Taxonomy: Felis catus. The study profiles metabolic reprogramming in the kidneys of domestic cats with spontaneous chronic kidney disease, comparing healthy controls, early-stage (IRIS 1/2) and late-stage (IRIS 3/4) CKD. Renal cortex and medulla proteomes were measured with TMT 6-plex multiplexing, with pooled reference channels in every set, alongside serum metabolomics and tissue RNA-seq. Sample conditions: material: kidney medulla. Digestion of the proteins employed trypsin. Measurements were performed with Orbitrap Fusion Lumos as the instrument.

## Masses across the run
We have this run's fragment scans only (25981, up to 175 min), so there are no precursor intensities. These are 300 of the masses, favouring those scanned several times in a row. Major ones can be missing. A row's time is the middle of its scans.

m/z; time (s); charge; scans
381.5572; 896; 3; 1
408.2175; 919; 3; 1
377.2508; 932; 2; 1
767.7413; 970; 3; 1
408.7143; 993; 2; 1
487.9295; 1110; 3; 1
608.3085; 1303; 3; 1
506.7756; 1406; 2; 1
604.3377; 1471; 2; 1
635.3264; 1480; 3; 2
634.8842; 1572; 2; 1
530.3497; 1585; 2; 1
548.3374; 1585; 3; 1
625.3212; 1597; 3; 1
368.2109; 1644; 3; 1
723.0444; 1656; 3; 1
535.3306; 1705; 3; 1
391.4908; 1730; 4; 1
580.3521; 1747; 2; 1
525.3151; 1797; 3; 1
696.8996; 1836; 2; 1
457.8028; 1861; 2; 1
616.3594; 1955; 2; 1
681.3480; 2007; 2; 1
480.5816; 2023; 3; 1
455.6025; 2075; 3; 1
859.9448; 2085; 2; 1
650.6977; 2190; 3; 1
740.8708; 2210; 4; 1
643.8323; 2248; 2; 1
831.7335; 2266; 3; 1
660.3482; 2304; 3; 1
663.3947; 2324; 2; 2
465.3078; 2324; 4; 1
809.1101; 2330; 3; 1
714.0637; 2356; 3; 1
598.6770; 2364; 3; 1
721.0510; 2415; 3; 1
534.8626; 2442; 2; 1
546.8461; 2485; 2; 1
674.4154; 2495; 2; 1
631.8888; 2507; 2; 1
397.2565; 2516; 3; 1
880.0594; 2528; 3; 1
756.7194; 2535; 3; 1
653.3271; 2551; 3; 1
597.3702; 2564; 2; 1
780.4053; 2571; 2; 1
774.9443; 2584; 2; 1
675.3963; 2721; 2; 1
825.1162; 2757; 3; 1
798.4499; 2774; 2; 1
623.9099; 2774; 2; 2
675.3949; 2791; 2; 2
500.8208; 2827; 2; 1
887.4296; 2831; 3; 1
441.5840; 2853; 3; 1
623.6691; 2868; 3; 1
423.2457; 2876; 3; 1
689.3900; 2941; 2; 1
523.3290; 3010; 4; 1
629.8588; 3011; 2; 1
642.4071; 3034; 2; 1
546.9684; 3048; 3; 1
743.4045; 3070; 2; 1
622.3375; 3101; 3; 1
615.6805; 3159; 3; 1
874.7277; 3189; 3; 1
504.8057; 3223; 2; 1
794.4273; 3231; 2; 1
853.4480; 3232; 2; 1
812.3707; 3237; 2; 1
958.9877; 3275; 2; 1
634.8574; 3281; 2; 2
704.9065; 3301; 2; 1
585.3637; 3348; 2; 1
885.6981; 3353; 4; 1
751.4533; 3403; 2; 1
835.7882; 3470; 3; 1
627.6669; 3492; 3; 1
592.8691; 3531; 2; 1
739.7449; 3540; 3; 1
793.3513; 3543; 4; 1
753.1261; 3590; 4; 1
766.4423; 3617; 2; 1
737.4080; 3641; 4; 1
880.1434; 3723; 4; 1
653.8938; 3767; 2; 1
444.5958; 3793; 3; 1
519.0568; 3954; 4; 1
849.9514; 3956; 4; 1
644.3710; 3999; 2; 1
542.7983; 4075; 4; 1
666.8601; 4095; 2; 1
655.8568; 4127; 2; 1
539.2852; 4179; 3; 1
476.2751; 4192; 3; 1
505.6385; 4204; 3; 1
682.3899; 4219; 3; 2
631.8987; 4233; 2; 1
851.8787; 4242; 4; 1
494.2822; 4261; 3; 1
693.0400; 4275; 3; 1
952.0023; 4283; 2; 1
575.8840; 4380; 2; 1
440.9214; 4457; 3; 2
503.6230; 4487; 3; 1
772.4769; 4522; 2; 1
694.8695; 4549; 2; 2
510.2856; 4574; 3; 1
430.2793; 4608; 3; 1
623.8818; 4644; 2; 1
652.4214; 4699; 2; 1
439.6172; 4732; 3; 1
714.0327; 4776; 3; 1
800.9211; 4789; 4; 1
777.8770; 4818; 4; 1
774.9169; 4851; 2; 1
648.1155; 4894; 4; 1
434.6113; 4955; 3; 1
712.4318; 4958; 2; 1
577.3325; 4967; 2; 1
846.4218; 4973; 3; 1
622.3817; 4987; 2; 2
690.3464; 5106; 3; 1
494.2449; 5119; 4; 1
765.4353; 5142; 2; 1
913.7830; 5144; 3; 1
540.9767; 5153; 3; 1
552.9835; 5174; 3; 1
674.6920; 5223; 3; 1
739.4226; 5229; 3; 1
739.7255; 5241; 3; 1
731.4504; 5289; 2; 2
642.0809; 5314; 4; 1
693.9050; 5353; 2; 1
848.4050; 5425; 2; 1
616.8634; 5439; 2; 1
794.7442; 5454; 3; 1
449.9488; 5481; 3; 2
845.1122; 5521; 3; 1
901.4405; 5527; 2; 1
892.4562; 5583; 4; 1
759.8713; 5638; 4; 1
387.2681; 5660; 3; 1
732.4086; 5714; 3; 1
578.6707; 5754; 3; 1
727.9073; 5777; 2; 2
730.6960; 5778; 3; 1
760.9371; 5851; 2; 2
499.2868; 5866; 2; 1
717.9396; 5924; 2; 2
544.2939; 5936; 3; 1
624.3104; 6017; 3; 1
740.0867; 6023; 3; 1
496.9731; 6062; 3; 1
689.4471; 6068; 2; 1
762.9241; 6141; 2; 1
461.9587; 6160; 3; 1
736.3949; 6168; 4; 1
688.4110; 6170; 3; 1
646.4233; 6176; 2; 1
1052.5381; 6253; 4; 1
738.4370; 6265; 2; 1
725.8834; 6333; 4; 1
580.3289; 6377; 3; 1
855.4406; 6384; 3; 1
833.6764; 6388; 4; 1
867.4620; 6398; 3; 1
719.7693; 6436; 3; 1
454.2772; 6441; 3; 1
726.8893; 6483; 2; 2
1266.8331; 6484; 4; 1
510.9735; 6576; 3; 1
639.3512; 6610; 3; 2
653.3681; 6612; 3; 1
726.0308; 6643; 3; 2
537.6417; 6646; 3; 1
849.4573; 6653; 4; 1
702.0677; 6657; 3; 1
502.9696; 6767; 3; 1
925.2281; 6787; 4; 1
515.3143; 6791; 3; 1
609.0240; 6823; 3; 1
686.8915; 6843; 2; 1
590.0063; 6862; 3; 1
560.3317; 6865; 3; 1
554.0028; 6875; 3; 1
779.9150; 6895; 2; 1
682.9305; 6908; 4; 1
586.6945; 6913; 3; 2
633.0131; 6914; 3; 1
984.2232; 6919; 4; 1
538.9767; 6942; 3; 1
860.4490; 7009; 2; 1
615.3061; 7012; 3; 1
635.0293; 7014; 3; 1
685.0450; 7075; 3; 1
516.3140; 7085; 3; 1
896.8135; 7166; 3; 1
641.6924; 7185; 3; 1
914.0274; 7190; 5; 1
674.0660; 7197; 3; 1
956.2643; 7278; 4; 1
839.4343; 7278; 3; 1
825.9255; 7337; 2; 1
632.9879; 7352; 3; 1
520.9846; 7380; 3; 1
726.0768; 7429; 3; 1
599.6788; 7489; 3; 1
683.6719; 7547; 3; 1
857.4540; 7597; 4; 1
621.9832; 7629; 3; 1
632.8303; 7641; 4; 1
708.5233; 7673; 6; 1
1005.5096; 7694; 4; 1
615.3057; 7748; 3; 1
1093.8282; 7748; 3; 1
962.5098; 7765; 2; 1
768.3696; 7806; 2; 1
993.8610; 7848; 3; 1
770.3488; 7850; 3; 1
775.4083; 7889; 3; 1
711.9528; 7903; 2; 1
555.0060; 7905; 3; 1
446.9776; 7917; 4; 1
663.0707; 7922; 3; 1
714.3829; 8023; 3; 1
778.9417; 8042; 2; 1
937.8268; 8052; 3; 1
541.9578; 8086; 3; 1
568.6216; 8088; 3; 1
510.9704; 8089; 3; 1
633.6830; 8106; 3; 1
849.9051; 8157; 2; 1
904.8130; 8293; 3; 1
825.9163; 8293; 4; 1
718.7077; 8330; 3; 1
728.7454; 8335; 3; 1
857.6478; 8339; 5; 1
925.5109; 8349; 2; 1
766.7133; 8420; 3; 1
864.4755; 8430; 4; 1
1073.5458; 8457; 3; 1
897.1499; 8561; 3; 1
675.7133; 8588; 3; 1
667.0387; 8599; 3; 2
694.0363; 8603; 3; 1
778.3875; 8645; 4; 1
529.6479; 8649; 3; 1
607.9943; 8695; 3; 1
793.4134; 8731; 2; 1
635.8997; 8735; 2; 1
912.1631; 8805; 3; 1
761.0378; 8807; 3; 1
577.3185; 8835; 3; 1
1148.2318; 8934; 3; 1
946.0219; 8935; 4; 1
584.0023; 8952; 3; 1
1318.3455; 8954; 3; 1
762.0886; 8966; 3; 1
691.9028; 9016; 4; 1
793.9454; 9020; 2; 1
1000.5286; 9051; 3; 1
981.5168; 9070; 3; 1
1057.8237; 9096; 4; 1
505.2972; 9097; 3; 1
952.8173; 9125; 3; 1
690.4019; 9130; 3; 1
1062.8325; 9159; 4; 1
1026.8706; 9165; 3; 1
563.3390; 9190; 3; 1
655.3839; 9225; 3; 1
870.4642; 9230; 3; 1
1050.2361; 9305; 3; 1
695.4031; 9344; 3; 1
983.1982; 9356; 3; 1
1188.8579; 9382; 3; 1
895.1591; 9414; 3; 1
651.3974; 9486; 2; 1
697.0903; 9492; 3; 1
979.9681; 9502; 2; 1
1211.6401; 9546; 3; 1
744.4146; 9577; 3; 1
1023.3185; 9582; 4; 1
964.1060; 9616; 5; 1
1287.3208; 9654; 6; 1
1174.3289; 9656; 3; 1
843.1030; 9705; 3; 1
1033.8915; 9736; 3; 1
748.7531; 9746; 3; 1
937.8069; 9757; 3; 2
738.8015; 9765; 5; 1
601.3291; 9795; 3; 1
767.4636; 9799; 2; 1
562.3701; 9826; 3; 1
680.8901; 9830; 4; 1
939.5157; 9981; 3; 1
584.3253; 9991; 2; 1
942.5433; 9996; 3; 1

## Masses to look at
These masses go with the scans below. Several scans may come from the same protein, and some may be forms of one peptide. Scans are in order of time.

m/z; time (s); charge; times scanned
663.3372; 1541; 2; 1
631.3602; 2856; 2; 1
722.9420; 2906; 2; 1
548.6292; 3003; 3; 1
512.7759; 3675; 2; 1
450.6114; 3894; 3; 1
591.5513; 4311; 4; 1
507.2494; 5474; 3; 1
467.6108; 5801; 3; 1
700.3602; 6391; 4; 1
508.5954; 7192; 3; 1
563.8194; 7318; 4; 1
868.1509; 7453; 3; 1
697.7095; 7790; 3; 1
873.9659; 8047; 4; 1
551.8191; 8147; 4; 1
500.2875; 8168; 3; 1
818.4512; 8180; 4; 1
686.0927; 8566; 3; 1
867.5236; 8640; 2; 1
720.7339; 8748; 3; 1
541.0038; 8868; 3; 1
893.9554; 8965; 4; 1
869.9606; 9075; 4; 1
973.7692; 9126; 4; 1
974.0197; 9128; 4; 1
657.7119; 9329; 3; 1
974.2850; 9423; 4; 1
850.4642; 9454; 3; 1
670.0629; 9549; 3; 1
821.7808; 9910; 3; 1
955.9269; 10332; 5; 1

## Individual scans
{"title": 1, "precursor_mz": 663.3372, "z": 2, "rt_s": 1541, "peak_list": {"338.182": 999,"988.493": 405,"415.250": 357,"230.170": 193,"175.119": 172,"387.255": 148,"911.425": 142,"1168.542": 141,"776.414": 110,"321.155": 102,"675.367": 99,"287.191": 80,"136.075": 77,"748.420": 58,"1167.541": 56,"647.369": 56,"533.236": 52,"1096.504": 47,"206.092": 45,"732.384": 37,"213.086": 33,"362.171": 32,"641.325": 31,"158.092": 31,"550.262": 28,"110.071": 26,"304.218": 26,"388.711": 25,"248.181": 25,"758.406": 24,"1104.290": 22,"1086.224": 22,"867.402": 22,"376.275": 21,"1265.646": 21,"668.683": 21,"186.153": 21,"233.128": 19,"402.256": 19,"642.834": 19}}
Fragment assignments:
175.119: y1
338.182: y2
550.262: y4
911.425: y7
287.191: b1
415.250: b2
675.367: b4
776.414: b5
988.493: b7
158.092: y1-NH3
321.155: y2-NH3
533.236: y4-NH3
758.406: b5-H2O
387.255: a2
647.369: a4
748.420: a5
213.086: internal-PD
362.171: internal-PYT
136.075: imm Y
230.170: whole tag
Best hit: (tmt)-GQPYTPDYR
Probability: 0.99
From: inorganic diphosphatase (PPA2, A0ABI7ZF46)

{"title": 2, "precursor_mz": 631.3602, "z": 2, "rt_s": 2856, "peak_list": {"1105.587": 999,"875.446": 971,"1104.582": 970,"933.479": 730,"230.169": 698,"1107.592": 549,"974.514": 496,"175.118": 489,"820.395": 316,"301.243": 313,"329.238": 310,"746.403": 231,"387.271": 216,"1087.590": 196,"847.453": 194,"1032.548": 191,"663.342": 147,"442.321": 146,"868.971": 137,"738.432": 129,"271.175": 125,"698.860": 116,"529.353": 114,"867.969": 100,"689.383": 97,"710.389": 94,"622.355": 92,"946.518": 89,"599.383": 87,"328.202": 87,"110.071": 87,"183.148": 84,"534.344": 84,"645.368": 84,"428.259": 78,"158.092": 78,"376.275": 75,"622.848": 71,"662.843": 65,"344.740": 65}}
Fragment assignments:
175.118: y1
387.271: y3
820.395: y7
933.479: y8
329.238: b1
442.321: b2
529.353: b3
689.383: b4
746.403: b5
875.446: b6
974.514: b7
1087.590: b8
158.092: y1-NH3
271.175: y2-NH3
301.243: a1
847.453: a6
946.518: a7
622.355: precursor-H2O++
622.848: precursor-NH3++
230.169: whole tag
Best hit: (tmt)-VLSC(cam)GEVIR
Probability: 0.99
From: inorganic diphosphatase (PPA2, A0ABI7ZF46)

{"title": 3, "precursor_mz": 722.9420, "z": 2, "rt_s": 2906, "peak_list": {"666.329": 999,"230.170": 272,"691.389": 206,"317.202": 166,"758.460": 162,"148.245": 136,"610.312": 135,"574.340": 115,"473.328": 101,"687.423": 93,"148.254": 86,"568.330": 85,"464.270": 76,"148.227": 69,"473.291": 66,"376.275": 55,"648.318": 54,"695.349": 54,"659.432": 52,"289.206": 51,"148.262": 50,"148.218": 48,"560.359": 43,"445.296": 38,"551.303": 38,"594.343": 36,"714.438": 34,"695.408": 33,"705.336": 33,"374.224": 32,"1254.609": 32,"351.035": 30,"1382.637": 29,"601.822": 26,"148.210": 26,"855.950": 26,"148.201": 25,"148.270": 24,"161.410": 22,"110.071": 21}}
Fragment assignments:
376.275: y1
473.328: y2
560.359: y3
758.460: y5
317.202: b1
374.224: b2
473.291: b3
574.340: b4
687.423: b5
289.206: a1
445.296: a3
659.432: a5
230.170: whole tag
Best hit: (tmt)-SGVTIPTSPK(tmt)
Probability: 0.99
From: Programmed cell death protein 4 (PDCD4, A0ABI7W1L7)

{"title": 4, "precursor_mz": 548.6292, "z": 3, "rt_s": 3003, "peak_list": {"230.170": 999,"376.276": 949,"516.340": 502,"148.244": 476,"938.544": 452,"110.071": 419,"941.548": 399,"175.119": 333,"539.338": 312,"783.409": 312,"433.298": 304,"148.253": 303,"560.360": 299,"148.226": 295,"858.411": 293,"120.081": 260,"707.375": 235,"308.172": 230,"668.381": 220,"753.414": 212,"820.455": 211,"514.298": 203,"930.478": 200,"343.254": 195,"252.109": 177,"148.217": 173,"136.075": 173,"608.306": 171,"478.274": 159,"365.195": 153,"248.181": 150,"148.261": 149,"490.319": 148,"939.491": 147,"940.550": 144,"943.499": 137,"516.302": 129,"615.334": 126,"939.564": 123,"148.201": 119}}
Fragment assignments:
376.276: y1
539.338: y2
668.381: y3
783.409: y4
930.478: y5
252.109: b2
365.195: b3
478.274: b4
615.334: b5
308.172: b5++
110.071: imm H
120.081: imm F
136.075: imm Y
230.170: whole tag
Best hit: NHLLHVFDEYK(tmt)
Probability: 0.99
From: Annexin (ANXA5, A0ABI7ZFW7)

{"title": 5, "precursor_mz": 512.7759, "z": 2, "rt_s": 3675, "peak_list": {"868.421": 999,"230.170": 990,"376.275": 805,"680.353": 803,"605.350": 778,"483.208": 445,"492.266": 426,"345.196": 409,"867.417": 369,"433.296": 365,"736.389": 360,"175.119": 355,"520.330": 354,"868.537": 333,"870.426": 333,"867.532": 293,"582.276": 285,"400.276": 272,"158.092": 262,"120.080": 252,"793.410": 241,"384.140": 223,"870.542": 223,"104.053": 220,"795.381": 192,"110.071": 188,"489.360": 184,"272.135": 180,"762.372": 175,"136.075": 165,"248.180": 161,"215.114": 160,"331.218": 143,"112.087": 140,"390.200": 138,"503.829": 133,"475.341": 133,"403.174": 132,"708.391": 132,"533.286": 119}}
Fragment assignments:
175.119: y1
533.286: y5
680.353: y6
345.196: b1
492.266: b2
605.350: b3
736.389: b4
793.410: b5
158.092: y1-NH3
215.114: y2-NH3
272.135: y3-NH3
403.174: y4-NH3
708.391: a4
104.053: imm M
112.087: imm R-NH3
120.080: imm F
230.170: whole tag
Best hit: (tmt)-DFLMGGR
Probability: 0.99
From: Sodium-coupled monocarboxylate transporter 1 (SLC5A8, A0ABI7Y6W7)

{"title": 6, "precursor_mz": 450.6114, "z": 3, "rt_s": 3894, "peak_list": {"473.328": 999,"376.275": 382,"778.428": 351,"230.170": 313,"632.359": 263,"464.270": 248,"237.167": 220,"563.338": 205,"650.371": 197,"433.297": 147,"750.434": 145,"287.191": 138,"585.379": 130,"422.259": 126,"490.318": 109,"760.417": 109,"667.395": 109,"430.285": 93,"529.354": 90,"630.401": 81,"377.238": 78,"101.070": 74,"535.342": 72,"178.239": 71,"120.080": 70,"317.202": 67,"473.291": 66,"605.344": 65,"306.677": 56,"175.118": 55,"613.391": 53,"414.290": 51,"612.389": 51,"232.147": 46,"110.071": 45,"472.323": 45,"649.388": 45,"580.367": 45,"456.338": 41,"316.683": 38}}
Fragment assignments: no assignments
Best hit: unassigned

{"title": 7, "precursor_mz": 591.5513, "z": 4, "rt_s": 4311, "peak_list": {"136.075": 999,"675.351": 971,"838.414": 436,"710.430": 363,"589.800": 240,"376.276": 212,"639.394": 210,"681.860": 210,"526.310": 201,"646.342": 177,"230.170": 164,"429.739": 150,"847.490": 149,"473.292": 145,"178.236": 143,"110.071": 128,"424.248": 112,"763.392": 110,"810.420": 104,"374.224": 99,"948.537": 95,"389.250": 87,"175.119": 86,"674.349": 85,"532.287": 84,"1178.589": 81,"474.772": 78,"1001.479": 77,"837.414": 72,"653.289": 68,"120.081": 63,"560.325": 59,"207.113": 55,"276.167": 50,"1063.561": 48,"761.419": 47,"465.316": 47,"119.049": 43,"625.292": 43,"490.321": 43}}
Fragment assignments:
175.119: y1
276.167: y2
389.250: y3
526.310: y4
639.394: y5
710.430: y6
847.490: y7
424.248: y7++
948.537: y8
474.772: y8++
1063.561: y9
532.287: y9++
1178.589: y10
589.800: y10++
646.342: y11++
681.860: y12++
763.392: y13++
374.224: b2
473.292: b3
560.325: b4
675.351: b5
838.414: b6
1001.479: b7
810.420: a6
110.071: imm H
136.075: imm Y
230.170: whole tag
Best hit: (tmt)-SGVSDYYALDDTHALHITR
Probability: 0.99
From: methylcrotonoyl-CoA carboxylase (MCCC2, A0ABI8ABF5)

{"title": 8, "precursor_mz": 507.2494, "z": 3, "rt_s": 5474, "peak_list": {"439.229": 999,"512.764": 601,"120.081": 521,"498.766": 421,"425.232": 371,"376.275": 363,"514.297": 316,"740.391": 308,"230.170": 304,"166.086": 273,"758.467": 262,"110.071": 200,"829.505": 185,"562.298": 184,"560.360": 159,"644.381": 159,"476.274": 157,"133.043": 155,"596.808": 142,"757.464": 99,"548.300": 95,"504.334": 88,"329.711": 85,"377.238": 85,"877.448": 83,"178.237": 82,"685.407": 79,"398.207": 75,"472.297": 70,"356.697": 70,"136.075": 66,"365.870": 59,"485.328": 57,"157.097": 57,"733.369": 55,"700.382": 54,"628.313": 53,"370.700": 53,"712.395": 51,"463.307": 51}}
Fragment assignments:
166.086: y1
377.238: b1
514.297: b2
740.391: b4
370.700: b4++
877.448: b5
439.229: b5++
512.764: b6++
562.298: b7++
712.395: a4
110.071: imm H
120.081: imm F
133.043: imm C(cam)
230.170: whole tag
Best hit: (tmt)-FHPEHFVC(cam)AF
Probability: 0.99
From: Paxillin (PXN, A0ABI7ZX44)

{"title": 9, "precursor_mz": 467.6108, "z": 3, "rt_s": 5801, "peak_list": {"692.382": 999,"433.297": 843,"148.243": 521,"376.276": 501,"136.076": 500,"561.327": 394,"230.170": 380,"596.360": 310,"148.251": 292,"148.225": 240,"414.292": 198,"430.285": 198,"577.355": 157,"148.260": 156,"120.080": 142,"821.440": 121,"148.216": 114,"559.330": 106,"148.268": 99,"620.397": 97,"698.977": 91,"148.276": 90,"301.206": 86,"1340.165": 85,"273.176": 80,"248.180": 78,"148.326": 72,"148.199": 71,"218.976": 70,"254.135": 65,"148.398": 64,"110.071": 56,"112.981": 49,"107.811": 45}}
Fragment assignments:
376.276: y1
433.297: y2
596.360: y3
301.206: b1
414.292: b2
577.355: b3
692.382: b4
136.076: imm Y
230.170: whole tag
Best hit: (tmt)-AIYDIYGK(tmt)
Probability: 0.99
From: J domain-containing protein (DNAJC11, A0ABI8A345)

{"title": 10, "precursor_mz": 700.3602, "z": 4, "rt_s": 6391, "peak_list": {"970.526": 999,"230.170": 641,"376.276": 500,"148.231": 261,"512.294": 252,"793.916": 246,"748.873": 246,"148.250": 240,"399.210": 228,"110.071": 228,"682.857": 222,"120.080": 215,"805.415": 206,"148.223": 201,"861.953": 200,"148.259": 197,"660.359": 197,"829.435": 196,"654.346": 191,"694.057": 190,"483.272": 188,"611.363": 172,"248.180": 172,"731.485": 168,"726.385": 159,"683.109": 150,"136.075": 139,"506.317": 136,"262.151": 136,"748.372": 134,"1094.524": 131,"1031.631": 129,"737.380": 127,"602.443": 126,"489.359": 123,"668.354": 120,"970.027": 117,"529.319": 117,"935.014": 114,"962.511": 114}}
Fragment assignments:
262.151: y2
399.210: y3
512.294: y4
611.363: y5
726.385: y6
506.317: b2
737.380: b11++
793.916: b12++
829.435: b13++
1094.524: b19++
110.071: imm H
136.075: imm Y
230.170: whole tag
Best hit: (tmt)-YLLEGTAETHELAEGSAADVLHSR
Probability: 0.90
From: Vacuolar protein sorting 13 homolog C (VPS13C, A0ABI7ZRU8)

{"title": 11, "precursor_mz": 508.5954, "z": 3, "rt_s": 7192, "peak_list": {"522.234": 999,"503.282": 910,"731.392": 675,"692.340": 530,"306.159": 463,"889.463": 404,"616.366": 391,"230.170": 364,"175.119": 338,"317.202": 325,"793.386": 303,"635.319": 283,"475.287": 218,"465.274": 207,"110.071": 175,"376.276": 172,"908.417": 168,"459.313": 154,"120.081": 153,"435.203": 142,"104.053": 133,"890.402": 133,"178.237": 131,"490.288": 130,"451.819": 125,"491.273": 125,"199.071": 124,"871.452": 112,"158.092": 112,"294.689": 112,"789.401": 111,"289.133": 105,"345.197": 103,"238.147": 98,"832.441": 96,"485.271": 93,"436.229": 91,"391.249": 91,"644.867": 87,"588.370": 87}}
Fragment assignments:
175.119: y1
306.159: y2
435.203: y3
522.234: y4
635.319: y5
692.340: y6
793.386: y7
908.417: y8
317.202: b1
503.282: b2
616.366: b3
731.392: b4
832.441: b5
889.463: b6
158.092: y1-NH3
289.133: y2-NH3
890.402: y8-H2O
485.271: b2-H2O
871.452: b6-H2O
475.287: a2
588.370: a3
104.053: imm M
230.170: whole tag
Best hit: (tmt)-SWIDTGLSEMR
Probability: 0.99
From: Alpha-crystallin B chain (CRYAB, A0ABI7Z4K2)

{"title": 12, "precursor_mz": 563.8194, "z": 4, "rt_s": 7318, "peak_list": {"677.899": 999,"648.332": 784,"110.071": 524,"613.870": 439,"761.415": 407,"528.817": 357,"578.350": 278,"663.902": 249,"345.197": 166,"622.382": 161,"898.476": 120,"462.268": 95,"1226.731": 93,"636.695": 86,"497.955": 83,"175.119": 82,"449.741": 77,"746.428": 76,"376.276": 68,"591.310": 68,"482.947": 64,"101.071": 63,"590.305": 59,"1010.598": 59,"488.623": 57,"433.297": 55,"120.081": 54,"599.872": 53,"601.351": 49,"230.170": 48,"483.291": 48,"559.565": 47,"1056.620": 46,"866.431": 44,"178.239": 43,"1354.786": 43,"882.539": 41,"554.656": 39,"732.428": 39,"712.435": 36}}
Fragment assignments:
175.119: y1
462.268: y4
591.310: y5
648.332: y6
761.415: y7
898.476: y8
449.741: y8++
636.695: y17+++
345.197: b1
1056.620: b7
528.817: b7++
578.350: b8++
1226.731: b9
613.870: b9++
1354.786: b10
677.899: b10++
746.428: b11++
497.955: b11+++
554.656: b13+++
590.305: y11-NH3++
559.565: precursor-NH3++++
101.071: imm Q
110.071: imm H
230.170: whole tag
Best hit: (tmt)-DTRLVLEVAQHLGESTVR
Probability: 0.99
From: ATP synthase subunit beta (ATP5F1B, A0ABI7XJT4)

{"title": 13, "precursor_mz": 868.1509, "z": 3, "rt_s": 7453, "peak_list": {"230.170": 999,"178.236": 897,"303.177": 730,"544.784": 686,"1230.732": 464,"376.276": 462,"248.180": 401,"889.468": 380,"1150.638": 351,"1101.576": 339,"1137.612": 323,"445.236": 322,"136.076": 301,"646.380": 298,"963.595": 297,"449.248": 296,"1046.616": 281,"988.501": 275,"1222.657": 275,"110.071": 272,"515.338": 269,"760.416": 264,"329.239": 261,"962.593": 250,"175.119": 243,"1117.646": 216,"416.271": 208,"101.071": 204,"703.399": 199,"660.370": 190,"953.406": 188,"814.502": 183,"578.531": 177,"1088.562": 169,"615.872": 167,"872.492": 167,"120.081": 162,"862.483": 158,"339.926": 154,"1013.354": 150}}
Fragment assignments:
175.119: y1
303.177: y2
1046.616: y7
1117.646: y8
1230.732: y9
615.872: y9++
1137.612: y20++
329.239: b1
416.271: b2
515.338: b3
646.380: b4
703.399: b5
760.416: b6
889.468: b7
1088.562: b9
1150.638: b19++
862.483: precursor-NH3+++
101.071: imm Q
230.170: whole tag
Best hit: (tmt)-VSVMGGEQAANVLATVAK(tmt)DQR
Probability: 0.99
From: methylcrotonoyl-CoA carboxylase (MCCC2, A0ABI8ABF5)

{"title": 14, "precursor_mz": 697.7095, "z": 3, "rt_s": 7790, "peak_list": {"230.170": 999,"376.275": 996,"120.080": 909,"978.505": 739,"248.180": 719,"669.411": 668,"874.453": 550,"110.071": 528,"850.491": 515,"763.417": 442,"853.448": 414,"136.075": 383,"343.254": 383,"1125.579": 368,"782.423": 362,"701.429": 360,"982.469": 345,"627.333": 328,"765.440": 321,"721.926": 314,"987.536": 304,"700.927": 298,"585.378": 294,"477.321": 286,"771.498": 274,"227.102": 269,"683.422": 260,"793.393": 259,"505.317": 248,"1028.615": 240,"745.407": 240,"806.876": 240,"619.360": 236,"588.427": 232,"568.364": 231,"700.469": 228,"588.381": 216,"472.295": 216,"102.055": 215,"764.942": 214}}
Fragment assignments:
376.275: y1
505.317: y2
619.360: y3
782.423: y4
343.254: b1
763.417: b5
978.505: b7
1125.579: b8
745.407: b5-H2O
102.055: imm E
120.080: imm F
136.075: imm Y
230.170: whole tag
Best hit: (tmt)-IFGTDSQFIAYNEK(tmt)
Probability: 0.99
From: Fatty acid hydroxylase domain-containing protein (MSMO1, A0ABI7X314)

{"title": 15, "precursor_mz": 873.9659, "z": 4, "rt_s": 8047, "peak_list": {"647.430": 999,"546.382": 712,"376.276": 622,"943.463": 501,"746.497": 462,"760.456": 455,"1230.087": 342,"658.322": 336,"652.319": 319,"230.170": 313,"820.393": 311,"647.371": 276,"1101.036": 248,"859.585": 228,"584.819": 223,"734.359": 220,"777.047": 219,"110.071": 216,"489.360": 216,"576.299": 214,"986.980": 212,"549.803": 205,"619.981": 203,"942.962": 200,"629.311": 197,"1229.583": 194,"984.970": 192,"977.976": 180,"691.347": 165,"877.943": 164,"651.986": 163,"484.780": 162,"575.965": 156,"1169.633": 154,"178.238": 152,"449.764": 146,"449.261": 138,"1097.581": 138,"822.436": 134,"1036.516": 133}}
Fragment assignments:
376.276: y1
489.360: y2
546.382: y3
647.430: y4
746.497: y5
859.585: y6
647.371: b4
760.456: b5
449.261: b6++
484.780: b7++
584.819: b9++
110.071: imm H
230.170: whole tag
449.764: b6++ iso1
Best hit: (tmt)-QFAAIHAEAPEFMEM(ox)SVEQEILVTGIK(tmt)
Probability: 0.45
Competing matches: (tmt)-QFAAIHAEAPEFM(ox)EMSVEQEILVTGIK(tmt), probability 0.45
The fragments leave the site open.
From: ATP synthase subunit beta (ATP5F1B, A0ABI7XJT4)

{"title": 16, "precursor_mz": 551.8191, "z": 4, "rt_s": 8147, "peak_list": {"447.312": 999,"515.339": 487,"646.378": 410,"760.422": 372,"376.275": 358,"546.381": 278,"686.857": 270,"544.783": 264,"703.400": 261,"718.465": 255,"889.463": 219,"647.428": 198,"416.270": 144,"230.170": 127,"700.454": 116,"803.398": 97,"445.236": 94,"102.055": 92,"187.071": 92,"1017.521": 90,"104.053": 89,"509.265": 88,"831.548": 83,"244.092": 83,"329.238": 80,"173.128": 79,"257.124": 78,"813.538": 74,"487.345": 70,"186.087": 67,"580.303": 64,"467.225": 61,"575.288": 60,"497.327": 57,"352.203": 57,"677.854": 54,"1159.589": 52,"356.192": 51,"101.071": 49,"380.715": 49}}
Fragment assignments:
376.275: y1
447.312: y2
546.381: y3
647.428: y4
718.465: y5
831.548: y6
329.238: b1
416.270: b2
515.339: b3
646.378: b4
703.400: b5
760.422: b6
889.463: b7
1017.521: b8
1159.589: b10
700.454: y5-H2O
813.538: y6-H2O
497.327: b3-H2O
487.345: a3
186.087: internal-AN
187.071: internal-GE
244.092: internal-GGE
257.124: internal-AAN
356.192: internal-AANV
101.071: imm Q
102.055: imm E
104.053: imm M
230.170: whole tag
Best hit: (tmt)-VSVMGGEQAANVLATVAK(tmt) at M+1
Probability: 0.99
From: methylcrotonoyl-CoA carboxylase (MCCC2, A0ABI8ABF5)

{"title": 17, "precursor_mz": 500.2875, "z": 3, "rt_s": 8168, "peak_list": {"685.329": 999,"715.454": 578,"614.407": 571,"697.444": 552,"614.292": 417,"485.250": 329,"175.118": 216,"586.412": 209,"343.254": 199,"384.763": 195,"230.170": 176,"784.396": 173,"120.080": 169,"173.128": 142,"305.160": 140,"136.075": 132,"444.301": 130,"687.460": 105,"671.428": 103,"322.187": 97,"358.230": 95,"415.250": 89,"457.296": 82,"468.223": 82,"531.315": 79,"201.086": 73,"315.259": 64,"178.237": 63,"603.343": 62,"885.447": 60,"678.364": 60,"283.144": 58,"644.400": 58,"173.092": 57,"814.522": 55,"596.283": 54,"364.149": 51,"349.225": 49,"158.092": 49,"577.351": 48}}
Fragment assignments: no assignments
Best hit: no reliable match

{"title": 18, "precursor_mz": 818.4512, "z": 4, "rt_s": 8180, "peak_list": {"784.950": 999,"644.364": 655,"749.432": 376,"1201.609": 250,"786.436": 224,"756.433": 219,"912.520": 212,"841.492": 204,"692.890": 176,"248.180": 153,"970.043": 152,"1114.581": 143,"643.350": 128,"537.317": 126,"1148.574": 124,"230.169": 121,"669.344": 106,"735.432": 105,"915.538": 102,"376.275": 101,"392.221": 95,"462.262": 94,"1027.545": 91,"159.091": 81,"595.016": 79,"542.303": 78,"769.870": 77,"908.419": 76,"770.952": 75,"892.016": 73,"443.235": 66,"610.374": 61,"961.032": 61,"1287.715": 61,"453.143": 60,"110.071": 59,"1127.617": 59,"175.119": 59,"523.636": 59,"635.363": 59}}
Fragment assignments:
175.119: y1
443.235: y4
542.303: y5
643.350: y6
756.433: y7
912.520: y9
1027.545: y10
1114.581: y11
1201.609: y12
537.317: b7++
1287.715: b9
644.364: b9++
692.890: b10++
462.262: b10+++
749.432: b11++
784.950: b12++
523.636: b12+++
841.492: b13++
892.016: b14++
595.016: b14+++
1148.574: y23-NH3++
635.363: b9-H2O++
970.043: b16-H2O++
230.169: whole tag
Best hit: (tmt)-KYRIPADVDPLAITSSLSSDGVLTVNGPR
Probability: 0.90
Competing matches: K(tmt)YRIPADVDPLAITSSLSSDGVLTVNGPR, probability 0.10
The fragments leave the site open.
From: Alpha-crystallin B chain (CRYAB, A0ABI7Z4K2)

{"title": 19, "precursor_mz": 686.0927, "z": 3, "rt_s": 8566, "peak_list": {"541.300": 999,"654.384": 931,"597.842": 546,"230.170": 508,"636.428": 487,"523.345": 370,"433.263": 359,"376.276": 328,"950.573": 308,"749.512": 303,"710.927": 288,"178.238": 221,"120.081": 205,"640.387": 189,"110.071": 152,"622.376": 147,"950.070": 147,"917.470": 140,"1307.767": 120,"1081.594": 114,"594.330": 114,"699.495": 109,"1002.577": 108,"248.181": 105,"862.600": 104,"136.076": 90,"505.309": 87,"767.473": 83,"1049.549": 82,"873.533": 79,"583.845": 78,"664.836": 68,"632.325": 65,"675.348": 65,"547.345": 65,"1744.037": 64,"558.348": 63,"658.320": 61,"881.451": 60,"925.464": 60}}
Fragment assignments:
376.276: y1
523.345: y2
636.428: y3
749.512: y4
862.600: y5
433.263: b3++
1081.594: b5
541.300: b5++
597.842: b6++
1307.767: b7
654.384: b7++
710.927: b8++
767.473: b9++
120.081: imm F
136.076: imm Y
230.170: whole tag
Best hit: (tmt)-YK(tmt)DTDLLILFK(tmt)
Probability: 0.99
From: Small RNA binding exonuclease protection factor La (SSB, A0ABI7ZJN1)

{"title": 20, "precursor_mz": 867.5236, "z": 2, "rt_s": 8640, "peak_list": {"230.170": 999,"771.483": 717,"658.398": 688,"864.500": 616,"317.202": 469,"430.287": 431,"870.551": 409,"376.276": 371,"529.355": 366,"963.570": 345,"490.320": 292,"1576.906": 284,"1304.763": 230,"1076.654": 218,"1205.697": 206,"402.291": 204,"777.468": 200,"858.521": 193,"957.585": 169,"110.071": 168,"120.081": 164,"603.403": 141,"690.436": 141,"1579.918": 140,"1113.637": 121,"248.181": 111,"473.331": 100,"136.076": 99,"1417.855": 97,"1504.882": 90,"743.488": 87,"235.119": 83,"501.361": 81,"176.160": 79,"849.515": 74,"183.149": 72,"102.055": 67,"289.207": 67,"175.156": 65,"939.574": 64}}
Fragment assignments:
376.276: y1
490.320: y2
603.403: y3
690.436: y4
777.468: y5
864.500: y6
963.570: y7
1076.654: y8
1205.697: y9
1304.763: y10
1417.855: y11
317.202: b1
430.287: b2
529.355: b3
658.398: b4
771.483: b5
870.551: b6
957.585: b7
939.574: b7-H2O
1113.637: b9-H2O
289.207: a1
402.291: a2
501.361: a3
743.488: a5
858.521: precursor-H2O++
102.055: imm E
230.170: whole tag
Best hit: (tmt)-SIVELVSSSLNK(tmt)
Probability: 0.99
From: inorganic diphosphatase (PPA2, A0ABI7ZF46)

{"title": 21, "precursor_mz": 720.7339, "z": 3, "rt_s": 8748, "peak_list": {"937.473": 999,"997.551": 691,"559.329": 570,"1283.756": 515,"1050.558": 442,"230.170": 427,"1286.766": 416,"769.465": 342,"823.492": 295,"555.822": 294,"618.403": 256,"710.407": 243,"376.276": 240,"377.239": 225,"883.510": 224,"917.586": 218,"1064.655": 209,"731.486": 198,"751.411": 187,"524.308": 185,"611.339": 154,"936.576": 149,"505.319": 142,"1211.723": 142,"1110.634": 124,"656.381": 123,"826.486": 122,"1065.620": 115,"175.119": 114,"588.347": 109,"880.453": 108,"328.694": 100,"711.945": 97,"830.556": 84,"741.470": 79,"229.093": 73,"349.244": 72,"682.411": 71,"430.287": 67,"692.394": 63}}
Fragment assignments:
175.119: y1
588.347: y5
751.411: y6
880.453: y7
937.473: y8
1050.558: y9
430.287: b2
559.329: b3
656.381: b4
769.465: b5
826.486: b6
883.510: b7
997.551: b8
1110.634: b9
741.470: a5
229.093: internal-GGN
230.170: whole tag
Best hit: (tmt)-LSEPLGGNLLGEYTQLAR
Probability: 0.99
From: CN hydrolase domain-containing protein (NIT1, A0ABI7YBL3)

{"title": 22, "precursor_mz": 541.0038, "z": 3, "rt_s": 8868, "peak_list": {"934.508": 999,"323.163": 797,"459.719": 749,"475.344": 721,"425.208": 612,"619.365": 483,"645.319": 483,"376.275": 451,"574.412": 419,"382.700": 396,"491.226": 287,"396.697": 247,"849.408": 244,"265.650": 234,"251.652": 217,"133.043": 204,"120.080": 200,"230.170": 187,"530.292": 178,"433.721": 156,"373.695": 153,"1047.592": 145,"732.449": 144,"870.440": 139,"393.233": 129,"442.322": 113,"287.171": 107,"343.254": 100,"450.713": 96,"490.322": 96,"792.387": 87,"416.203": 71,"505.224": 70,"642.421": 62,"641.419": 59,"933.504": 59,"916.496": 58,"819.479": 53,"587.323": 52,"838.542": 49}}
Fragment assignments:
376.275: y1
475.344: y2
574.412: y3
343.254: b1
490.322: b2
619.365: b3
732.449: b4
819.479: b5
934.508: b6
1047.592: b7
916.496: b6-H2O
120.080: imm F
230.170: whole tag
Best hit: (tmt)-LFEISDIVVK(tmt)
Probability: 0.99
From: Phenylalanine--tRNA ligase beta subunit (FARSB, A0ABI7ZBD6)

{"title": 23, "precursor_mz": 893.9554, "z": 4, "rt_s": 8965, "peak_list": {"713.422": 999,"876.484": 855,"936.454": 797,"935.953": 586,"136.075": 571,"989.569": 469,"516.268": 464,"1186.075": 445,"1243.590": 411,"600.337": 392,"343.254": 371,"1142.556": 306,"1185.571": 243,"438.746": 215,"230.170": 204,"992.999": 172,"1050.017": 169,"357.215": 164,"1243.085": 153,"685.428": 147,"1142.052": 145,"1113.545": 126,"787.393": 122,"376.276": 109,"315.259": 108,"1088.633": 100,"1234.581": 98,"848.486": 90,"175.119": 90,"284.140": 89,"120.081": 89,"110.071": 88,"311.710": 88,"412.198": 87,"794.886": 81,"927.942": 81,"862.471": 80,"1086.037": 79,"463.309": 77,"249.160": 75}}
Fragment assignments:
175.119: y1
516.268: y4
787.393: y6
935.953: y15++
1113.545: y19++
1142.052: y20++
1185.571: y21++
1243.085: y22++
343.254: b1
600.337: b3
713.422: b4
876.484: b5
989.569: b6
1088.633: b7
1234.581: y22-NH3++
315.259: a1
685.428: a4
848.486: a5
284.140: internal-PW
412.198: internal-PWQ
110.071: imm H
120.081: imm F
136.075: imm Y
230.170: whole tag
936.454: y15++ iso1
1142.556: y20++ iso1
1186.075: y21++ iso1
1243.590: y22++ iso1
Best hit: (tmt)-LPC(cam)IYLVDSGGANLPWQAEIFPDRDHFGR
Probability: 0.90
From: methylcrotonoyl-CoA carboxylase (MCCC2, A0ABI8ABF5)

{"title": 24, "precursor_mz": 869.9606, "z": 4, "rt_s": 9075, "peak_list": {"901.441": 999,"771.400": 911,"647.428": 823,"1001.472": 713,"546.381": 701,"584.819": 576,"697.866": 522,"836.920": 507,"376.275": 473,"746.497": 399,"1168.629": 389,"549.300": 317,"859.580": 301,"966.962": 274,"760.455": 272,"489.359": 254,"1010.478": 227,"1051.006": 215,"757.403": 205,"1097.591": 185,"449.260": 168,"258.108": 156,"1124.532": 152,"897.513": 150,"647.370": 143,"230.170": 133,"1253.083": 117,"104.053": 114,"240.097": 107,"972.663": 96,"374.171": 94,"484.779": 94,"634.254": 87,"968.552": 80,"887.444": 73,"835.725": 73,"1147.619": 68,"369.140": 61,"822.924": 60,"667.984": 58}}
Fragment assignments:
376.275: y1
489.359: y2
546.381: y3
647.428: y4
746.497: y5
859.580: y6
972.663: y7
647.370: b4
760.455: b5
897.513: b6
449.260: b6++
968.552: b7
484.779: b7++
1097.591: b8
549.300: b8++
1168.629: b9
584.819: b9++
697.866: b11++
771.400: b12++
836.920: b13++
901.441: b14++
966.962: b15++
1010.478: b16++
1124.532: b18++
1253.083: b20++
1001.472: b16-H2O++
1051.006: b17-H2O++
240.097: internal-EQ-H2O
258.108: internal-EQ
374.171: internal-PEF
634.254: internal-PEFME
104.053: imm M
230.170: whole tag
Best hit: (tmt)-QFAAIHAEAPEFMEMSVEQEILVTGIK(tmt)
Probability: 0.98
From: ATP synthase subunit beta (ATP5F1B, A0ABI7XJT4)

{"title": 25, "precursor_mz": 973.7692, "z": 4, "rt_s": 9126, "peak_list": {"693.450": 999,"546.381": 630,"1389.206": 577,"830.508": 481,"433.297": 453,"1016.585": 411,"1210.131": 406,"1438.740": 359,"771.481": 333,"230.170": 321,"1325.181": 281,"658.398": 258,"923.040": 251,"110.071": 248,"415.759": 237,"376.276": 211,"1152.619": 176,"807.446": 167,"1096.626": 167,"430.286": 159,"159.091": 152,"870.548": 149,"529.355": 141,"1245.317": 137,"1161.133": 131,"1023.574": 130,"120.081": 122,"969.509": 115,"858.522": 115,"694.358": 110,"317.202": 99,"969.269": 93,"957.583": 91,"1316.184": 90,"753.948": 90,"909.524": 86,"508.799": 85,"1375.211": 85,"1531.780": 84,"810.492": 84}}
Relative to scan 20, this peptide measures about 2158.02 Da heavier. The peaks in common include that scan's b1, b2, b3, b4, b5, b6, b7 and y1.
Fragment assignments:
376.276: y1
433.297: y2
546.381: y3
693.450: y4
830.508: y5
415.759: y5++
1016.585: y6
508.799: y6++
317.202: b1
430.286: b2
529.355: b3
658.398: b4
771.481: b5
870.548: b6
957.583: b7
858.522: b12++
923.040: b13++
1023.574: b15++
1152.619: b17++
1210.131: b18++
1325.181: b20++
1389.206: b21++
1438.740: b22++
1531.780: b23++
1316.184: b20-H2O++
969.269: precursor-H2O++++
969.509: precursor-NH3++++
110.071: imm H
120.081: imm F
159.091: imm W
230.170: whole tag
Best hit: (tmt)-SIVELVSSSLNK(tmt)ESNEEDTEQVWHFLGK(tmt)
Probability: 0.99
From: inorganic diphosphatase (PPA2, A0ABI7ZF46)

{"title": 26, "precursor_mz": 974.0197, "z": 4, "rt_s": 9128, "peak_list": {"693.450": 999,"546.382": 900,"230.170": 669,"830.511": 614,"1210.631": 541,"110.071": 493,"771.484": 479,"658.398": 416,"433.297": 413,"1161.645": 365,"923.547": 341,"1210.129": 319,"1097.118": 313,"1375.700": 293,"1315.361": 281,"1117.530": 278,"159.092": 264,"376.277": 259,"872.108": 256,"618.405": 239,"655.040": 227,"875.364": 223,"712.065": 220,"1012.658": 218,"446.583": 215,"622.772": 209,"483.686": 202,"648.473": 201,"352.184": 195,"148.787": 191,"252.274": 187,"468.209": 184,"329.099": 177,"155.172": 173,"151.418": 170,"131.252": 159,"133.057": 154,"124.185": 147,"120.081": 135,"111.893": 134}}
Fragment assignments:
376.277: y1
433.297: y2
546.382: y3
693.450: y4
830.511: y5
658.398: b4
771.484: b5
1210.129: b18++
110.071: imm H
120.081: imm F
159.092: imm W
230.170: whole tag
1210.631: b18++ iso1
Best hit: (tmt)-SIVELVSSSLNK(tmt)ESNEEDTEQVWHFLGK(tmt) at M+1
Probability: 0.85
Competing matches: something else, probability 0.15
From: inorganic diphosphatase (PPA2, A0ABI7ZF46)

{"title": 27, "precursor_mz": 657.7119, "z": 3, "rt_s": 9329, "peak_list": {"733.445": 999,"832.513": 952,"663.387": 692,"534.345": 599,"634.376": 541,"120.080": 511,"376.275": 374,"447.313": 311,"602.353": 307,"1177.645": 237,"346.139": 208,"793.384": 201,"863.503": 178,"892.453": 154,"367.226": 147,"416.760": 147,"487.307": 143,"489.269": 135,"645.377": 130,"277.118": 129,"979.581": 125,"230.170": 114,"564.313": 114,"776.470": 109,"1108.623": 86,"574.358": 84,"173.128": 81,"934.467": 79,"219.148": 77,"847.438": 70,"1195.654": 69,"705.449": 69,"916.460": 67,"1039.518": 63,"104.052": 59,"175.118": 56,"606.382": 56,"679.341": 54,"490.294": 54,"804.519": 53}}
Fragment assignments:
376.275: y1
447.313: y2
534.345: y3
663.387: y4
776.470: y5
863.503: y6
487.307: b3
634.376: b4
733.445: b5
832.513: b6
979.581: b7
1108.623: b8
1195.654: b9
645.377: y4-H2O
1177.645: b9-H2O
606.382: a4
705.449: a5
804.519: a6
277.118: internal-FE
120.080: imm F
230.170: whole tag
Best hit: (tmt)-GSIFVVFESIESAK(tmt)
Probability: 0.99
From: Small RNA binding exonuclease protection factor La (SSB, A0ABI7ZJN1)

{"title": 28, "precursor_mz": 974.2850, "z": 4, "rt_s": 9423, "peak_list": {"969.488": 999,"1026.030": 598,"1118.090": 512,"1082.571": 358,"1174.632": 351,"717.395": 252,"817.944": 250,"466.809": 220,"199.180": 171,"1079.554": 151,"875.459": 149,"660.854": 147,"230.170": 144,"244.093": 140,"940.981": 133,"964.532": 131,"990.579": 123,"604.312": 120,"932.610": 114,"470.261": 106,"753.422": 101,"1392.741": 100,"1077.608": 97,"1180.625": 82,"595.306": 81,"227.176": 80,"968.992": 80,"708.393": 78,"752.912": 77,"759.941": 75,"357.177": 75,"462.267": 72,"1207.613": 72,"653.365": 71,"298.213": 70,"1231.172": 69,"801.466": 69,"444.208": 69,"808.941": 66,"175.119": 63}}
Fragment assignments:
175.119: y1
462.267: y4
932.610: y6
466.809: y6++
653.365: y9++
1392.741: y10
753.422: y11++
817.944: y12++
875.459: y13++
940.981: y14++
969.488: y15++
1026.030: y16++
1082.571: y17++
1118.090: y18++
1174.632: y19++
1231.172: y20++
1180.625: y27+++
227.176: b2
470.261: b4
990.579: b6
1077.608: b7
717.395: b10++
808.941: y12-H2O++
708.393: b10-H2O++
199.180: a2
244.093: internal-QD
298.213: internal-IIA
357.177: internal-LQD
444.208: internal-SLQD
230.170: whole tag
Best hit: ILQDYK(tmt)SLQDIIAILGMDELSEEDK(tmt)LTVSR
Probability: 0.99
From: ATP synthase subunit beta (ATP5F1B, A0ABI7XJT4)

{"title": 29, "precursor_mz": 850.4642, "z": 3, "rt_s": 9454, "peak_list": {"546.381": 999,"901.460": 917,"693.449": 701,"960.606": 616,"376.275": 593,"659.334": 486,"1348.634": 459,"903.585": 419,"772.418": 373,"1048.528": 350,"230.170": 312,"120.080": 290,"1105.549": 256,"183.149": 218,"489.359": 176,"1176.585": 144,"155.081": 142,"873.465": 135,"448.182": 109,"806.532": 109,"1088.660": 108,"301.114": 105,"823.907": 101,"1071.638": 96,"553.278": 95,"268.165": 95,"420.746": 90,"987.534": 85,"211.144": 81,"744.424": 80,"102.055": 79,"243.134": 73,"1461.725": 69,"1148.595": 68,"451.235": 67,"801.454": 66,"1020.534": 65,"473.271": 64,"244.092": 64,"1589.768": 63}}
Fragment assignments:
376.275: y1
489.359: y2
546.381: y3
693.449: y4
806.532: y5
903.585: y6
960.606: y7
1088.660: y8
473.271: b2
659.334: b4
772.418: b5
901.460: b6
1048.528: b7
1105.549: b8
1176.585: b9
1348.634: b11
1461.725: b12
1589.768: b13
1071.638: y8-NH3
744.424: a5
873.465: a6
1020.534: a7
1148.595: a9
155.081: internal-GP
183.149: internal-PL-CO
211.144: internal-PL
243.134: internal-EL
244.092: internal-AGD
268.165: internal-GPL
301.114: internal-GAGD
102.055: imm E
120.080: imm F
230.170: whole tag
Best hit: (tmt)-GWGELEFGAGDLQGPLFGLK(tmt)
Probability: 0.99
From: J domain-containing protein (DNAJC11, A0ABI8A345)

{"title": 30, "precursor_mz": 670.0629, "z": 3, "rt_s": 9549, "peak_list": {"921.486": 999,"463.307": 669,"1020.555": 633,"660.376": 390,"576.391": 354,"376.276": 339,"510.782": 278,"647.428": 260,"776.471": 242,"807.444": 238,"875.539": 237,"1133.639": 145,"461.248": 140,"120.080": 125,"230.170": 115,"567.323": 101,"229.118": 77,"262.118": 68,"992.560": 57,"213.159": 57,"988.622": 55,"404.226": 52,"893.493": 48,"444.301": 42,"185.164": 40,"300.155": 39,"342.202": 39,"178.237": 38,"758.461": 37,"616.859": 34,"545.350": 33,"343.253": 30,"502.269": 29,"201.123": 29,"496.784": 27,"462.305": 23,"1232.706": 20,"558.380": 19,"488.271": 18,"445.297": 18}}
Fragment assignments:
376.276: y1
463.307: y2
576.391: y3
647.428: y4
776.471: y5
875.539: y6
988.622: y7
343.253: b1
444.301: b2
545.350: b3
660.376: b4
807.444: b5
921.486: b6
1020.555: b7
1133.639: b8
1232.706: b9
445.297: y2-H2O
558.380: y3-H2O
758.461: y5-H2O
893.493: a6
992.560: a7
185.164: internal-VI-CO
201.123: internal-LS
213.159: internal-VI
229.118: internal-VE
262.118: internal-FN
300.155: internal-VEA
342.202: internal-IVE
120.080: imm F
230.170: whole tag
Best hit: (tmt)-LTTDFNVIVEALSK(tmt)
Probability: 0.99
From: Small RNA binding exonuclease protection factor La (SSB, A0ABI7ZJN1)

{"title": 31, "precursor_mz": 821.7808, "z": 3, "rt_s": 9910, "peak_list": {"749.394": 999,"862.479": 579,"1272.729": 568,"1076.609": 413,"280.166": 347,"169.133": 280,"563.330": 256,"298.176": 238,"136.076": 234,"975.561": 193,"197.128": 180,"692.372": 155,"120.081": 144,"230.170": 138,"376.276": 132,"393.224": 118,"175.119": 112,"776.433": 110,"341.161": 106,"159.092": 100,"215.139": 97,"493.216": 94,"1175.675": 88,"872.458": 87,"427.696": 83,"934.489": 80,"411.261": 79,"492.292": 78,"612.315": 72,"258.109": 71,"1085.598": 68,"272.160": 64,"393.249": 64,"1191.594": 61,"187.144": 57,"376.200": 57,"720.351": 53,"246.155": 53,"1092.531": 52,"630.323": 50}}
Fragment assignments: no assignments
Best hit: unknown

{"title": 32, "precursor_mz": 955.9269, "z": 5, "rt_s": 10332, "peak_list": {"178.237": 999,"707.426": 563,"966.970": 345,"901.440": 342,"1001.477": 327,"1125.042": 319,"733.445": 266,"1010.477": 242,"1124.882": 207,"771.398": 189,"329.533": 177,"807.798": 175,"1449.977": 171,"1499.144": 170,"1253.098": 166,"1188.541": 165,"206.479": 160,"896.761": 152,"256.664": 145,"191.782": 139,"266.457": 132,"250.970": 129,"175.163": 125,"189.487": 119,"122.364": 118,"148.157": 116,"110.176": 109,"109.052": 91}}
Relative to scan 24, this peptide measures about 1298.78 Da heavier. Shared peaks include that scan's b12++, b14++ and b16++.
Fragment assignments:
707.426: y4
771.398: b12++
901.440: b14++
1010.477: b16++
1001.477: b16-H2O++
Best hit: (tmt)-QFAAIHAEAPEFMEMSVEQEILVTGIK(tmt)VVDLLAPYAK(tmt)
Probability: 0.60
Competing matches: something else, probability 0.40
From: ATP synthase subunit beta (ATP5F1B, A0ABI7XJT4), if the peptide is right

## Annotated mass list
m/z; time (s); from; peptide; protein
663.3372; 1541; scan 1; (tmt)-GQPYTPDYR; PPA2
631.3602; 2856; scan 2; (tmt)-VLSC(cam)GEVIR; PPA2
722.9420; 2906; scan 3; (tmt)-SGVTIPTSPK(tmt); PDCD4
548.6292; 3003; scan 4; NHLLHVFDEYK(tmt); ANXA5
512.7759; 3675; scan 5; (tmt)-DFLMGGR; SLC5A8
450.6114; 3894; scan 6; unknown; -
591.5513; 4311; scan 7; (tmt)-SGVSDYYALDDTHALHITR; MCCC2
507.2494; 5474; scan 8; (tmt)-FHPEHFVC(cam)AF; PXN
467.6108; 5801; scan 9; (tmt)-AIYDIYGK(tmt); DNAJC11
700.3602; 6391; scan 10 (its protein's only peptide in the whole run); (tmt)-YLLEGTAETHELAEGSAADVLHSR; VPS13C (rests on one peptide)
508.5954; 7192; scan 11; (tmt)-SWIDTGLSEMR; CRYAB
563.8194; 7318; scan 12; (tmt)-DTRLVLEVAQHLGESTVR; ATP5F1B
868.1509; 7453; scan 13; (tmt)-VSVMGGEQAANVLATVAK(tmt)DQR; MCCC2
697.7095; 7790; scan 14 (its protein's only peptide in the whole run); (tmt)-IFGTDSQFIAYNEK(tmt); MSMO1 (rests on one peptide)
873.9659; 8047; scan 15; (tmt)-QFAAIHAEAPEFMEM(ox)SVEQEILVTGIK(tmt) (site uncertain); ATP5F1B
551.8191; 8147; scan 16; (tmt)-VSVMGGEQAANVLATVAK(tmt) at M+1; MCCC2
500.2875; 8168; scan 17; unknown; -
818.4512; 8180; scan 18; (tmt)-KYRIPADVDPLAITSSLSSDGVLTVNGPR (site uncertain); CRYAB
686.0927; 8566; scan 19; (tmt)-YK(tmt)DTDLLILFK(tmt); SSB
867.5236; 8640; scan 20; (tmt)-SIVELVSSSLNK(tmt); PPA2
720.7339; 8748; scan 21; (tmt)-LSEPLGGNLLGEYTQLAR; NIT1
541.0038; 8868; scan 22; (tmt)-LFEISDIVVK(tmt); FARSB
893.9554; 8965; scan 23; (tmt)-LPC(cam)IYLVDSGGANLPWQAEIFPDRDHFGR; MCCC2
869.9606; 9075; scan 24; (tmt)-QFAAIHAEAPEFMEMSVEQEILVTGIK(tmt); ATP5F1B
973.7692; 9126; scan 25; (tmt)-SIVELVSSSLNK(tmt)ESNEEDTEQVWHFLGK(tmt); PPA2
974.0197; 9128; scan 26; (tmt)-SIVELVSSSLNK(tmt)ESNEEDTEQVWHFLGK(tmt) at M+1; PPA2
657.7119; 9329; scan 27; (tmt)-GSIFVVFESIESAK(tmt); SSB
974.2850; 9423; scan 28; ILQDYK(tmt)SLQDIIAILGMDELSEEDK(tmt)LTVSR; ATP5F1B
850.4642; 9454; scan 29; (tmt)-GWGELEFGAGDLQGPLFGLK(tmt); DNAJC11
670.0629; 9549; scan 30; (tmt)-LTTDFNVIVEALSK(tmt); SSB
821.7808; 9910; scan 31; unknown; -
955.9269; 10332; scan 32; (tmt)-QFAAIHAEAPEFMEMSVEQEILVTGIK(tmt)VVDLLAPYAK(tmt) (uncertain); ATP5F1B, if the peptide is right

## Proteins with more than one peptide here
- Scans 1, 2, 20, 25 and 26: 4 peptides of inorganic diphosphatase (PPA2, A0ABI7ZF46). These scans cover residues 47-55, 183-191 and 315-342 of its 342 residues.
- Scans 7, 13, 16 and 23: 4 peptides of methylcrotonoyl-CoA carboxylase (MCCC2, A0ABI8ABF5). These scans cover residues 165-193, 312-330 and 512-532 of its 605 residues.
- Scans 9 and 29: 2 peptides of J domain-containing protein (DNAJC11, A0ABI8A345). These scans cover residues 76-83 and 207-226 of its 578 residues.
- Scans 11 and 18: 2 peptides of Alpha-crystallin B chain (CRYAB, A0ABI7Z4K2). These scans cover residues 102-112 and 164-192 of its 218 residues.
- Scans 12, 15, 24 and 28: 3 peptides of ATP synthase subunit beta (ATP5F1B, A0ABI7XJT4). These scans cover residues 92-109, 162-188 and 427-456 of its 528 residues. Scan 32 may belong here too.
- Scans 19, 27 and 30: 3 peptides of Small RNA binding exonuclease protection factor La (SSB, A0ABI7ZJN1). These scans cover residues 61-74, 152-165 and 175-185 of its 380 residues.